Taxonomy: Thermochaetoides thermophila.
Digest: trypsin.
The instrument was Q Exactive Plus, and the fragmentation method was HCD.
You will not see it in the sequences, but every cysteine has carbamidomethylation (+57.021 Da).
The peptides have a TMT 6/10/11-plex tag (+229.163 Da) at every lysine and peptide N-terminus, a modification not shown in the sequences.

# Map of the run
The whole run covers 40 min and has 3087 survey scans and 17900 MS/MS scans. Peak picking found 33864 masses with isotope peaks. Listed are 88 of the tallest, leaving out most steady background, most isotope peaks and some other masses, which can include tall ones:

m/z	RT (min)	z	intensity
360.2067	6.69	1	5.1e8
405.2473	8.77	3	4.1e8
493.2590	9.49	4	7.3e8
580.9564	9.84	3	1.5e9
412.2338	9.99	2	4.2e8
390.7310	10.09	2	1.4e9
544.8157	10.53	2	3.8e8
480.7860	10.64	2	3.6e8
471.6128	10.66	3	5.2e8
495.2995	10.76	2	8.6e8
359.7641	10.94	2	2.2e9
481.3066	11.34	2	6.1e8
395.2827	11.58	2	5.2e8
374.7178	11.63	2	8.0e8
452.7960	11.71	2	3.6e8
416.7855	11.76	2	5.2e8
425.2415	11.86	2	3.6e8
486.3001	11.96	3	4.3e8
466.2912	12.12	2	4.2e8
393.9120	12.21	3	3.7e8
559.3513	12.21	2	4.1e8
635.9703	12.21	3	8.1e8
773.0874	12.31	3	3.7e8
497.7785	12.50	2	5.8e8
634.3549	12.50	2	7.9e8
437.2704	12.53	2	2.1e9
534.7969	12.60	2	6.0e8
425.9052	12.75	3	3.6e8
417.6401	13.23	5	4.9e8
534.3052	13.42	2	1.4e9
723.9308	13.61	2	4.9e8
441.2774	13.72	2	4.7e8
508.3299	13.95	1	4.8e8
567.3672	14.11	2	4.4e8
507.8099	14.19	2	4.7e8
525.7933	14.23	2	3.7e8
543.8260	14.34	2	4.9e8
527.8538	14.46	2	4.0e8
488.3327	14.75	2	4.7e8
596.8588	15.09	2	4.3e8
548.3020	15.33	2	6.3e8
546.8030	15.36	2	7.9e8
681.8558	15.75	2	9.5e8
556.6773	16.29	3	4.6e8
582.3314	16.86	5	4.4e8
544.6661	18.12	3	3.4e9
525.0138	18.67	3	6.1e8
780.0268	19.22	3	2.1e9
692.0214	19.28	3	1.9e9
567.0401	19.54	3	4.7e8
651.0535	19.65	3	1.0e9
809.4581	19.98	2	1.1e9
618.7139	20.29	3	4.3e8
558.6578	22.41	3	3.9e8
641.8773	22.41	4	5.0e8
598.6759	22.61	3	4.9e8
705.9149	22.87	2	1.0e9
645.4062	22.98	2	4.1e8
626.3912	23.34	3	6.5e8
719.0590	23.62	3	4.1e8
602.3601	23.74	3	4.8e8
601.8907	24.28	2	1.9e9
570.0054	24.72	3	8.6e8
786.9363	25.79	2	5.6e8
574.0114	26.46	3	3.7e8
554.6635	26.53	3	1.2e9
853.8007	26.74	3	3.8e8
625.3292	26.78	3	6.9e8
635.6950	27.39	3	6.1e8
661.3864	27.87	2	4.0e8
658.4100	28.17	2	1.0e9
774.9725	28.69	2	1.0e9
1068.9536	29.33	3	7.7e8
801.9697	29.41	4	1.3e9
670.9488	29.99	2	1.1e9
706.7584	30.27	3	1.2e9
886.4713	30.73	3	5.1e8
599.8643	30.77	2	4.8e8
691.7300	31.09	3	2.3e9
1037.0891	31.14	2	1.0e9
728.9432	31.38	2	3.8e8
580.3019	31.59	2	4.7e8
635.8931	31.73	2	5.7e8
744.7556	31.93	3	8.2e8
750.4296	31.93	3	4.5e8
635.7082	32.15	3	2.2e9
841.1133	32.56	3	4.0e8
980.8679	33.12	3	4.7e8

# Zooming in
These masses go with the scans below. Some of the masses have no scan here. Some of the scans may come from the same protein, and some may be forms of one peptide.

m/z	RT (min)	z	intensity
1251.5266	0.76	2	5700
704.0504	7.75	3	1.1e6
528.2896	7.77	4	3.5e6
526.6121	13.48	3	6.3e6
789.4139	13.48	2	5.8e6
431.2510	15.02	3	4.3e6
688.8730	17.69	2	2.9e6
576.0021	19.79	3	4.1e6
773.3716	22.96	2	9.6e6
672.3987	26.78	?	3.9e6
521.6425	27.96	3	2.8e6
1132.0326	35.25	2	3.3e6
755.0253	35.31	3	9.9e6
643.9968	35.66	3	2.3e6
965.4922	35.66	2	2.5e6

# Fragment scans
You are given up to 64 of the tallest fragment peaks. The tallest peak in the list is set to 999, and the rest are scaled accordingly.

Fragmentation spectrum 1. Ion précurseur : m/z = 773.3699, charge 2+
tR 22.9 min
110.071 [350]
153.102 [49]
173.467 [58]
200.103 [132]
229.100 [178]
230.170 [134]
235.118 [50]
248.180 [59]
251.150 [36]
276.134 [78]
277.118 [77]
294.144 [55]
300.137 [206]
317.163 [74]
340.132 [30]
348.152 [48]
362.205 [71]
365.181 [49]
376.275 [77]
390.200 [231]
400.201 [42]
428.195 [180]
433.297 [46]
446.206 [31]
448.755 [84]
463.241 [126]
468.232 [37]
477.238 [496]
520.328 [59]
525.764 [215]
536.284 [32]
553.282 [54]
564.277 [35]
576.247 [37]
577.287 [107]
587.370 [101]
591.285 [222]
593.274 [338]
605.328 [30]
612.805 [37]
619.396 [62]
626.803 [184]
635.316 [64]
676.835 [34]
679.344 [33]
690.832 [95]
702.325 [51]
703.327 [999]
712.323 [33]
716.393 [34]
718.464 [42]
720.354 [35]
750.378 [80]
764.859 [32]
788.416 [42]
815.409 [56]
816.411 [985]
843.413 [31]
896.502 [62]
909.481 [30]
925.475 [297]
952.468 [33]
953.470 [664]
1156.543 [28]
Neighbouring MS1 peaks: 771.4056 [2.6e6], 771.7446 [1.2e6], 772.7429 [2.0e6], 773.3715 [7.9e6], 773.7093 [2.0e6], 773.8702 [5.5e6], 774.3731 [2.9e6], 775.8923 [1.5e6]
Peaks accounted for: y2 +QF = 294.144, y3 +A = 365.181, y5 +PM = 593.274, y7 +LH = 843.413, y10 +PTD = 1156.543, b1 +C = 390.200, b4 +PTD = 703.327, b5 +L = 816.411, b6 +H = 953.470, b6++ = 477.238, b7++ +P = 525.764, b8++ +M = 591.285, b9++ +A = 626.803, b10++ +Q = 690.832, y2-H2O = 276.134, y2-NH3 = 277.118, y3-NH3 = 348.152, y5-NH3 = 576.247, b6-H2O++ = 468.232, a1 = 362.205, a5 = 788.416, a6 = 925.475, prec-NH3++ = 764.859, internal AQ = 200.103, internal PM = 229.100, internal HP = 235.118, internal LH = 251.150, internal PMA = 300.137, internal PMAQ = 428.195, internal PTDLH = 564.277, imm H = 110.071, tag ion = 230.170
Leading candidate: CPTDLHPMAQF (0.99)
Source protein: Citrate synthase (CTHT_0008530, G0S029, Chaetomium thermophilum)

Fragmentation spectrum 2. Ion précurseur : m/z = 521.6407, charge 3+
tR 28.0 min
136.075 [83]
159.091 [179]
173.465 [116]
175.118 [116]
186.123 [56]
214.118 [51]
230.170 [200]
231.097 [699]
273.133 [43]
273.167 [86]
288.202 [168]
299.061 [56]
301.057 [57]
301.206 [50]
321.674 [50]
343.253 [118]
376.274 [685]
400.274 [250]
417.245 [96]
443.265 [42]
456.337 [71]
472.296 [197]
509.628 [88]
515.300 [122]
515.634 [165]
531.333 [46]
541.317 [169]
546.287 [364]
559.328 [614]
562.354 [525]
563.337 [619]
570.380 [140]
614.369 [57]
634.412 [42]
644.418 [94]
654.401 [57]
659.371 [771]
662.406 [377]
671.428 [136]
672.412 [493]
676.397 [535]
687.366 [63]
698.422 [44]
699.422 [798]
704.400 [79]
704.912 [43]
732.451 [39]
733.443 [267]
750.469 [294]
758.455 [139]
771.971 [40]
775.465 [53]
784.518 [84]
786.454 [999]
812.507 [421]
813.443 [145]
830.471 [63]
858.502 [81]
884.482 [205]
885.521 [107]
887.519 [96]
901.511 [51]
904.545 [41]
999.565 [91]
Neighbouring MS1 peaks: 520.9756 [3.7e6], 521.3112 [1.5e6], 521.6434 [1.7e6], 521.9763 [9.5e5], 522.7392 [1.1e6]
Peaks accounted for: nothing assigned
Leading candidate: no confident match
Part of the spectrum fits: LESLNVNWK, charge 3, m/z 520.98; its peaks: y1 = 376.274, b2 = 472.296, b3 = 559.328, y2 = 562.354, b4 = 672.412, y3 = 676.397, y4 = 775.465, b5 = 786.454, b6 = 885.521, b7 = 999.565

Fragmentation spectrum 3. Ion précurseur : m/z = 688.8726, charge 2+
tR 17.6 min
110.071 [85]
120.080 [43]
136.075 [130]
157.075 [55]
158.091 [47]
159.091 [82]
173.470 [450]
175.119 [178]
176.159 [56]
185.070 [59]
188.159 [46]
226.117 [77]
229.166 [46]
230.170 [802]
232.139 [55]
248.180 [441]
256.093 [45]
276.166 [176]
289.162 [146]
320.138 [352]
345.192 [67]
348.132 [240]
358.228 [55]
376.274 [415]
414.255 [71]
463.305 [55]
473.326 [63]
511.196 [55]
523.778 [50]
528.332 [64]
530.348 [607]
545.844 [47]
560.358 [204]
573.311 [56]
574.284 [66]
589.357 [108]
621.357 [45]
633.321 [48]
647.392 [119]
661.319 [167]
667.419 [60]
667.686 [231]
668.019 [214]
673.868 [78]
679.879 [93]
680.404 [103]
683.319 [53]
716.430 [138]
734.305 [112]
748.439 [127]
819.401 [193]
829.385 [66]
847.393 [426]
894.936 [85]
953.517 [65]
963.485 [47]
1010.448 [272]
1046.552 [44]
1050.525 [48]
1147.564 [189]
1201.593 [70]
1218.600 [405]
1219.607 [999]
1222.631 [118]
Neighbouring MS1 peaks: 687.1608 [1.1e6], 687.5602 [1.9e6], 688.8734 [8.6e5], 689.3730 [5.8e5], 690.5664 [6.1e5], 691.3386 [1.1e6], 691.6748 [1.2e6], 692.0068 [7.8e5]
Peaks accounted for: y1 +K = 376.274, y3 +PG = 530.348, y4 +W = 716.430, y6 +CS = 963.485, y7 +S = 1050.525, b2 +PS = 414.255, b3 +C = 574.284, b4 +S = 661.319, b5 +W = 847.393, b5-H2O = 829.385, a4 = 633.321, a5 = 819.401, imm W = 159.091, tag ion = 230.170
Leading candidate: PSCSWPGK (0.99)
Source protein: Cellulase (CTHT_0045500, G0S9D9, Chaetomium thermophilum)

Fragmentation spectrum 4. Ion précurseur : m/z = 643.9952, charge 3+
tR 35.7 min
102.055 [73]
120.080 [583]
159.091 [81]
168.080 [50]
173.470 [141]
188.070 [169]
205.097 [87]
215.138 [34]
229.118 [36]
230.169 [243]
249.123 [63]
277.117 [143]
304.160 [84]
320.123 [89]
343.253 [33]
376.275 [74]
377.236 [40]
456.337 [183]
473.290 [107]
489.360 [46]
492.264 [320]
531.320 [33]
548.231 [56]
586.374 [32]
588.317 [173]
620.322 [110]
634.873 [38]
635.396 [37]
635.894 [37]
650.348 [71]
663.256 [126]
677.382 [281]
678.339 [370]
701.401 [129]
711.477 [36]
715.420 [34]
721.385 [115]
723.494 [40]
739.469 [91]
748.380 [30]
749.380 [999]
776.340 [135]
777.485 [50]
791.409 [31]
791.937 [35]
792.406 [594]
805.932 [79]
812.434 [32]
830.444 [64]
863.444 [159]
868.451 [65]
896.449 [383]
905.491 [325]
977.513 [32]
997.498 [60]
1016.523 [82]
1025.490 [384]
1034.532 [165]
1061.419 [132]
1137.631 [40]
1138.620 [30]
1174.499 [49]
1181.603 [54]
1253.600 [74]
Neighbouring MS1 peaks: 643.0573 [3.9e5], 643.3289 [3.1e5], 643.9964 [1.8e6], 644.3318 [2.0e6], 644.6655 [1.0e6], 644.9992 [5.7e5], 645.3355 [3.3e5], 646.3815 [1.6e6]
Peaks accounted for: y1 +W = 205.097, y2 +D = 320.123, y3 +K = 677.382, y4 +D = 792.406, y5 +I = 905.491, y6 +E = 1034.532, y7 +F = 1181.603, b1 +F = 377.236, b2 +D = 492.264, b3 +W = 678.339, b4 +A = 749.380, b5 +F = 896.449, b6 +E = 1025.490, b8 +ID = 1253.600, b9++ +K = 805.932, b10++ +D = 863.444, y6-H2O = 1016.523, a3 = 650.348, a4 = 721.385, a5 = 868.451, a6 = 997.498, internal ID = 229.118, internal FE-CO = 249.123, internal FE = 277.117, internal DK = 473.290, internal IDK = 586.374, internal DKD = 588.317, internal IDKD = 701.401, internal EIDK = 715.420, imm E = 102.055, imm F = 120.080, imm W = 159.091, tag ion = 230.169
Leading candidate: FDWAFEIDKDW (0.99)
Source protein: Rho GDP-dissociation inhibitor-like protein (CTHT_0036910, G0S7N0, Chaetomium thermophilum)

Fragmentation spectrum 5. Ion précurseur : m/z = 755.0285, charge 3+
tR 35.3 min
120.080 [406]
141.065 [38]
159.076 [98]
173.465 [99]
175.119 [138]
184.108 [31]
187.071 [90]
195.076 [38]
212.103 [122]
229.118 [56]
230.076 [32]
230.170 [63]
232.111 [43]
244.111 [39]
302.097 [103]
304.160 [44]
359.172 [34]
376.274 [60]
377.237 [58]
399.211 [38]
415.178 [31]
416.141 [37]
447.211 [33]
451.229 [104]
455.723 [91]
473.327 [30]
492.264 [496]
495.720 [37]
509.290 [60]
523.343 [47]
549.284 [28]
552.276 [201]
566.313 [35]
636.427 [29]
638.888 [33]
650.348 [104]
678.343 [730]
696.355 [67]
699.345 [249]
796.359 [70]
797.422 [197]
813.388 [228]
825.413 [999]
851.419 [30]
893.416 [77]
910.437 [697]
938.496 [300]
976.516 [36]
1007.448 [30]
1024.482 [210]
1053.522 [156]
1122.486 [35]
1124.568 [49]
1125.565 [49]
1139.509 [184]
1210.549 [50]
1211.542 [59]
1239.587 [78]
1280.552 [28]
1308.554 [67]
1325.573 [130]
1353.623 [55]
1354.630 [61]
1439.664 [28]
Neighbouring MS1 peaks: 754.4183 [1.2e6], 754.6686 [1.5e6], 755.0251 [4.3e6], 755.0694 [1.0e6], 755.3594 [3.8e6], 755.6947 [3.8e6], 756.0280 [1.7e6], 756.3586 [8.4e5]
Peaks accounted for: y1 +R = 175.119, y2 +E = 304.160, y3 +F = 451.229, y4 +T = 552.276, y5 +F = 699.345, y6 +N = 813.388, y7 +P = 910.437, y7++ = 455.723, y8 +N = 1024.482, y9 +D = 1139.509, y10 +A = 1210.549, y11 +N(deam) = 1325.573, b1 +F = 377.237, b2 +D = 492.264, b3 +W = 678.343, b4 +F = 825.413, b5 +L = 938.496, b6 +N(deam) = 1053.522, b7 +A = 1124.568, b8 +D = 1239.587, b9 +N = 1353.623, y6-NH3 = 796.359, y7-NH3 = 893.416, y7-NH3++ = 447.211, y8-NH3 = 1007.448, y9-NH3 = 1122.486, y11-NH3 = 1308.554, a3 = 650.348, a4 = 797.422, internal N(deam)A-CO = 159.076, internal NP-CO = 184.108, internal N(deam)A = 187.071, internal NP = 212.103, internal LN(deam) = 229.118, internal DN = 230.076, internal N(deam)AD = 302.097, internal PNF = 359.172, internal LN(deam)AD = 415.178, internal N(deam)ADN = 416.141, imm F = 120.080, tag ion = 230.170, b7 13C = 1125.565, y10 13C = 1211.542, b9 13C = 1354.630
Leading candidate: FDWFLN(deam)ADNPNFTFER (0.99)
Source protein: Cellulase (CTHT_0045500, G0S9D9, Chaetomium thermophilum)

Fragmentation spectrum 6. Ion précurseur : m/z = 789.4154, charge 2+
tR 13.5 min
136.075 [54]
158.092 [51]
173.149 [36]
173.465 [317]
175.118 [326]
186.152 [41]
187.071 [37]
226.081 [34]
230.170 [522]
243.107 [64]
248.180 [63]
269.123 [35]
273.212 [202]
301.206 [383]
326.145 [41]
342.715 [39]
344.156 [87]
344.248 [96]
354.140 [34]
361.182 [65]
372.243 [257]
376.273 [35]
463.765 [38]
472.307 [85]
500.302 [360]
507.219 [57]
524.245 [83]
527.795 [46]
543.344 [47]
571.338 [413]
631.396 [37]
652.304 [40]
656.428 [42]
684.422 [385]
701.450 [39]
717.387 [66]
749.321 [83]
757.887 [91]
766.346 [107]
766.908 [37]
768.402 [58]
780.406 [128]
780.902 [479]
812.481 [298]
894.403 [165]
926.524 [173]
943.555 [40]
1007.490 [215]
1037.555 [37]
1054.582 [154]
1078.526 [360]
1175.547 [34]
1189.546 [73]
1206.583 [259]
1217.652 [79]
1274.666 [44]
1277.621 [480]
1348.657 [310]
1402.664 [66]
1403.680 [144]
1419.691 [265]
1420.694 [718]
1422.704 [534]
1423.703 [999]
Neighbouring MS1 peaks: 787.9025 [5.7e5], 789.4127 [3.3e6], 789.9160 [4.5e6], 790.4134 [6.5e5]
Peaks accounted for: y1 +R = 175.118, y3 +GE = 361.182, y4 +Y = 524.245, y5 +Q = 652.304, y6 +N = 766.346, y7 +Q = 894.403, y8 +L = 1007.490, y9 +A = 1078.526, y10 +Q = 1206.583, y11 +A = 1277.621, b1 +A = 301.206, b2 +A = 372.243, b3 +Q = 500.302, b4 +A = 571.338, b5 +L = 684.422, b6 +Q = 812.481, b7 +N = 926.524, b8 +Q = 1054.582, b9 +Y = 1217.652, b10 +G = 1274.666, y1-NH3 = 158.092, y3-NH3 = 344.156, y4-NH3 = 507.219, y6-NH3 = 749.321, b8-NH3 = 1037.555, a1 = 273.212, a2 = 344.248, a3 = 472.307, a4 = 543.344, a5 = 656.428, prec-H2O++ = 780.406, prec-NH3++ = 780.902, internal GE = 187.071, internal QN = 243.107, imm Y = 136.075, tag ion = 230.170
Leading candidate: AAQALQNQYGER (0.99)
Source protein: Transcription initiation factor IIA large subunit (CTHT_0058140, G0SCR3, Chaetomium thermophilum)

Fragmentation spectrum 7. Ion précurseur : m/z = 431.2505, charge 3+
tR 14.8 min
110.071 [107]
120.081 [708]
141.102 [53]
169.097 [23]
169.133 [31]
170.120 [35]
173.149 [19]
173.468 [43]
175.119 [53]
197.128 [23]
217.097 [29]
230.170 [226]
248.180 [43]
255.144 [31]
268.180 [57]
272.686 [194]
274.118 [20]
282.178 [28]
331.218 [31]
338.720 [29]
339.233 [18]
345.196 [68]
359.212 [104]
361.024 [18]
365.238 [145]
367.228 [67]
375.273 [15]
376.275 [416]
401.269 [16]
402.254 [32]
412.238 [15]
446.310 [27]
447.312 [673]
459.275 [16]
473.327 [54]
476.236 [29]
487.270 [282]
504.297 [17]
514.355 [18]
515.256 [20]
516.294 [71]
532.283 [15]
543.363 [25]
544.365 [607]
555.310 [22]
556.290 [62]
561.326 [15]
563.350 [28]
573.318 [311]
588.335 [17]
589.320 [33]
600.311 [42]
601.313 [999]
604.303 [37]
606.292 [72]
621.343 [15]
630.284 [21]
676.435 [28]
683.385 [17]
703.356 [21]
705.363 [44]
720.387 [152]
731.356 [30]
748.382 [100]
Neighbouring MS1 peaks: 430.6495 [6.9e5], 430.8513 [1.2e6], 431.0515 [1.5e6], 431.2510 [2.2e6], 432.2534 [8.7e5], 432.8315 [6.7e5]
Peaks accounted for: y1 +K = 376.275, y2 +A = 447.312, y3 +P = 544.365, y3++ = 272.686, b1 +E = 359.212, b3 +AG = 487.270, b4 +N = 601.313, b5 +F = 748.382, b2-H2O = 412.238, b5-NH3 = 731.356, a1 = 331.218, a2 = 402.254, a3 = 459.275, a4 = 573.318, a5 = 720.387, internal PA-CO = 141.102, internal PA = 169.097, imm F = 120.081, tag ion = 230.170
Leading candidate: EAGNFPAK (0.98)
Source protein: Cytochrome c oxidase subunit (CTHT_0002630, G0RZE0, Chaetomium thermophilum)

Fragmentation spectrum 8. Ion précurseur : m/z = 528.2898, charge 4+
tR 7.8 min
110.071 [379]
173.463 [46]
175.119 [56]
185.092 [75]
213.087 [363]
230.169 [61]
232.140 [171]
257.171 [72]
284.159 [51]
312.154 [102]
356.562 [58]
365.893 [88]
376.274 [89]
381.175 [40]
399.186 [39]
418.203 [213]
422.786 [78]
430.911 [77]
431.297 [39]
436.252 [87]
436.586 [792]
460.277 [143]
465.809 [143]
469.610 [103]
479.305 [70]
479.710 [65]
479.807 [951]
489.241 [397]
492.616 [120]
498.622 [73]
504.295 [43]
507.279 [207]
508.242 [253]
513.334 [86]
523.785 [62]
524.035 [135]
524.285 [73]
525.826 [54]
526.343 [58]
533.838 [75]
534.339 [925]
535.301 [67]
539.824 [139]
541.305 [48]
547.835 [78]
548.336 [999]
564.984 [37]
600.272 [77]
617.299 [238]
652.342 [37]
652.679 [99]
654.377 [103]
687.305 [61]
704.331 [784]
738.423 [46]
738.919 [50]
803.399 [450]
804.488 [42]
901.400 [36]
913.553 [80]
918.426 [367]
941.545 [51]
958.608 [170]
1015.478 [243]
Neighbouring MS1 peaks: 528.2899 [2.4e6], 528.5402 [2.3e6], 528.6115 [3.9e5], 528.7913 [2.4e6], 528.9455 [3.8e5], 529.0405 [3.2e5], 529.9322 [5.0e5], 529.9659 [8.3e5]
Peaks accounted for: y1 +R = 175.119, y2 +G = 232.140, y4 +GE = 418.203, y5 +A = 489.241, y6 +Q = 617.299, y7 +S = 704.331, y8 +V = 803.399, y9 +D = 918.426, y10 +P = 1015.478, y10++ = 508.242, b4++ = 422.786, b5 +N = 958.608, b5++ = 479.807, b6++ +H = 548.336, b6+++ = 365.893, b8++ +PD = 654.377, b8+++ = 436.586, b9+++ +V = 469.610, b10+++ +S = 498.622, b11+++ +Q = 541.305, b12+++ +A = 564.984, y6-NH3 = 600.272, y7-NH3 = 687.305, y9-NH3 = 901.400, b6-NH3++ = 539.824, b10-H2O++ = 738.423, b10-NH3++ = 738.919, prec-H2O++++ = 523.785, prec-NH3++++ = 524.035, internal PD-CO = 185.092, internal PD = 213.087, internal PDV = 312.154, internal PDVS = 399.186, imm H = 110.071, tag ion = 230.169, prec-NH3++++ 13C = 524.285
Leading candidate: GKVTNHPDVSQAGEGR (0.99)
Source protein: Uncharacterized protein (CTHT_0019290, G0S315, Chaetomium thermophilum)

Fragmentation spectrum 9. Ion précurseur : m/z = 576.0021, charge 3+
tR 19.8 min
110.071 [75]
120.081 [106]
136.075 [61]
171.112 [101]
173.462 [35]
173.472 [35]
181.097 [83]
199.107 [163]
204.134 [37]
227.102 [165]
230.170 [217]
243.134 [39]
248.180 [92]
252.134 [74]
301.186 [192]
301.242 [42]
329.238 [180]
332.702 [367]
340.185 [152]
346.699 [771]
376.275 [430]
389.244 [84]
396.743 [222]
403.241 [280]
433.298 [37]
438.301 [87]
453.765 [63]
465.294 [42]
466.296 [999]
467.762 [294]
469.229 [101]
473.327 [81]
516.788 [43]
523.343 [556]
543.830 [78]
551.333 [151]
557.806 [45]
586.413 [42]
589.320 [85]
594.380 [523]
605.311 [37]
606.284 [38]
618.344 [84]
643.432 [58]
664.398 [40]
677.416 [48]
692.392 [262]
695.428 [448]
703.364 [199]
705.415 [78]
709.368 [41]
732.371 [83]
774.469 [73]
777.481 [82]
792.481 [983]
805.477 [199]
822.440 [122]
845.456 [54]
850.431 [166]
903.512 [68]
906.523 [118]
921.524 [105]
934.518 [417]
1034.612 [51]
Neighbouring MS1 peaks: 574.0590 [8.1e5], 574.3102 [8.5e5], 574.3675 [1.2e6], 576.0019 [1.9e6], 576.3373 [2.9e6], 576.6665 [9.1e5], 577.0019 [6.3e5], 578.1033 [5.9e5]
Peaks accounted for: y1 +K = 376.275, y2 +F = 523.343, y3 +A = 594.380, y4 +T = 695.428, y5 +P = 792.481, y5++ = 396.743, y6 +E = 921.524, y7 +L = 1034.612, b1 +V = 329.238, b2 +H = 466.296, b4 +PE = 692.392, b4++ = 346.699, b5 +L = 805.477, b5++ = 403.241, b6 +E = 934.518, b6++ = 467.762, y4-H2O = 677.416, y5-H2O = 774.469, y6-H2O = 903.512, b8-H2O++ = 557.806, a1 = 301.242, a2 = 438.301, a4 = 664.398, a5 = 777.481, a6 = 906.523, internal PT-CO = 171.112, internal PT-H2O = 181.097, internal PT = 199.107, internal PE = 227.102, internal EL = 243.134, internal PEL = 340.185, internal PELE = 469.229, imm H = 110.071, imm F = 120.081, tag ion = 230.170
Leading candidate: VHPELEPTAFK (0.99)
Source protein: Protein Zds1 C-terminal domain-containing protein (CTHT_0043270, G0SAS0, Chaetomium thermophilum)

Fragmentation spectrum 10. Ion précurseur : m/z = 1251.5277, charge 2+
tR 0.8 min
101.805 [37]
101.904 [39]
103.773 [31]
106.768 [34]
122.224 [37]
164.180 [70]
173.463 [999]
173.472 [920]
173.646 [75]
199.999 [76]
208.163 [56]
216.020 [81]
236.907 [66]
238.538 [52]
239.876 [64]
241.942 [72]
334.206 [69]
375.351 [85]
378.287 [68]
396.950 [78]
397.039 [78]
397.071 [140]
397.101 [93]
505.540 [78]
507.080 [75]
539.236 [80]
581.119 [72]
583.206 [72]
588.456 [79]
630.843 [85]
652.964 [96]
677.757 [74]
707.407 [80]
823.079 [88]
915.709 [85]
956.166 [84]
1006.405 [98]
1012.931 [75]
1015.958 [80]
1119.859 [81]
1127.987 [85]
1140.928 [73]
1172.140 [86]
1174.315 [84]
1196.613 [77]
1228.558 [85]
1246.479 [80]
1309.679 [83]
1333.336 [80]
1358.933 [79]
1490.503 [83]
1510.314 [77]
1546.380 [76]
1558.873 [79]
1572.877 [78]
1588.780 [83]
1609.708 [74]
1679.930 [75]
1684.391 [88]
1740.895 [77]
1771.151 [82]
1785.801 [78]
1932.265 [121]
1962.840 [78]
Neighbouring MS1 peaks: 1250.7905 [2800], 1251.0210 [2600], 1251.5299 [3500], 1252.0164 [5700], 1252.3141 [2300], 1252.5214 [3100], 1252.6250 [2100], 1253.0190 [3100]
Peaks accounted for: nothing assigned
Leading candidate: unidentified

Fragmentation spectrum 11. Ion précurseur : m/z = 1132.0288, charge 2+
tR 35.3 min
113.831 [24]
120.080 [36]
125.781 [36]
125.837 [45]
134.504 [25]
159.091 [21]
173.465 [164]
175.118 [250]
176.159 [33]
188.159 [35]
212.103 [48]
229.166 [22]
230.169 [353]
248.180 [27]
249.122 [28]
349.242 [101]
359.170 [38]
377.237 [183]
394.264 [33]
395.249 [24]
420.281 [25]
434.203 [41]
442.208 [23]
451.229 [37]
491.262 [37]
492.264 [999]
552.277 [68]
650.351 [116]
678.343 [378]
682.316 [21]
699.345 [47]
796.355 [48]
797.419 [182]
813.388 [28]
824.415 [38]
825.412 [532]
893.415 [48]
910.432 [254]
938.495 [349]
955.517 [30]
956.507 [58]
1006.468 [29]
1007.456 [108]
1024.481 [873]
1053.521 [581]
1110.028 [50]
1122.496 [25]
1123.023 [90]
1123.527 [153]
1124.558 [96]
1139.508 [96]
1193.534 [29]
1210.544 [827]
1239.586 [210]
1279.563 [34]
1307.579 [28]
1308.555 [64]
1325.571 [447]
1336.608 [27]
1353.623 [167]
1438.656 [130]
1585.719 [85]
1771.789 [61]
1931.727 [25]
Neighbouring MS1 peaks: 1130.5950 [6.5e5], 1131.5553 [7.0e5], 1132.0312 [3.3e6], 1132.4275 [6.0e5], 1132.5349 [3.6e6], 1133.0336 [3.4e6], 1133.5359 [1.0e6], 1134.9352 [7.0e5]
Same neutral mass as scan 5, at another charge and at about the same time. Shared peaks include that scan's y4, y5, y6, y7, y8, y9, y10 and y11.
Peaks accounted for: y1 +R = 175.118, y3 +FE = 451.229, y4 +T = 552.277, y5 +F = 699.345, y6 +N = 813.388, y7 +P = 910.432, y8 +N = 1024.481, y9 +D = 1139.508, y10 +A = 1210.544, y11 +N(deam) = 1325.571, y12 +L = 1438.656, y13 +F = 1585.719, y14 +W = 1771.789, b1 +F = 377.237, b2 +D = 492.264, b3 +W = 678.343, b4 +F = 825.412, b5 +L = 938.495, b6 +N(deam) = 1053.521, b7 +A = 1124.558, b8 +D = 1239.586, b9 +N = 1353.623, y3-NH3 = 434.203, y5-NH3 = 682.316, y6-NH3 = 796.355, y7-NH3 = 893.415, y8-H2O = 1006.468, y8-NH3 = 1007.456, y11-NH3 = 1308.555, b9-NH3 = 1336.608, a1 = 349.242, a3 = 650.351, a4 = 797.419, prec-H2O++ = 1123.023, prec-NH3++ = 1123.527, internal NP = 212.103, internal FT = 249.122, internal PNF = 359.170, imm F = 120.080, imm W = 159.091, tag ion = 230.169
Leading candidate: FDWFLN(deam)ADNPNFTFER (0.99)
Source protein: Cellulase (CTHT_0045500, G0S9D9, Chaetomium thermophilum)

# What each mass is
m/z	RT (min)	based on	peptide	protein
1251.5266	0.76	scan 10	not assigned	-
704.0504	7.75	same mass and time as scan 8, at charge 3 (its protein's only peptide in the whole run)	GKVTNHPDVSQAGEGR	Uncharacterized protein (G0S315) (rests on one peptide)
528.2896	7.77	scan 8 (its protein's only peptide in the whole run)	GKVTNHPDVSQAGEGR	Uncharacterized protein (G0S315) (rests on one peptide)
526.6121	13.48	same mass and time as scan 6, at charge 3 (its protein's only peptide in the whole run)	AAQALQNQYGER	Transcription initiation factor IIA large subunit (G0SCR3) (rests on one peptide)
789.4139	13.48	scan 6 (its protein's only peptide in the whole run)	AAQALQNQYGER	Transcription initiation factor IIA large subunit (G0SCR3) (rests on one peptide)
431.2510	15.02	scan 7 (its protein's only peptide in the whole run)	EAGNFPAK	Cytochrome c oxidase subunit (G0RZE0) (rests on one peptide)
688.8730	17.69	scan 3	PSCSWPGK	Cellulase (G0S9D9)
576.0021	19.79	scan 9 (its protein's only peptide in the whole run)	VHPELEPTAFK	Protein Zds1 C-terminal domain-containing protein (G0SAS0) (rests on one peptide)
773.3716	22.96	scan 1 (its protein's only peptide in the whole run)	CPTDLHPMAQF	Citrate synthase (G0S029) (rests on one peptide)
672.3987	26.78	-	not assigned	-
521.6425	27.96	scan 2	not assigned	-
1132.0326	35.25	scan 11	FDWFLN(deam)ADNPNFTFER	Cellulase (G0S9D9)
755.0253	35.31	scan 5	FDWFLN(deam)ADNPNFTFER	Cellulase (G0S9D9)
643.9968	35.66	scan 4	FDWAFEIDKDW	Rho GDP-dissociation inhibitor-like protein (G0S7N0)
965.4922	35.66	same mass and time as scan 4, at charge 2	FDWAFEIDKDW	Rho GDP-dissociation inhibitor-like protein (G0S7N0)

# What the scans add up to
- Scans 3, 5 and 11: 2 peptides of Cellulase (CTHT_0045500, G0S9D9, Chaetomium thermophilum). These scans cover residues 35-42 and 191-206 of its 314 residues.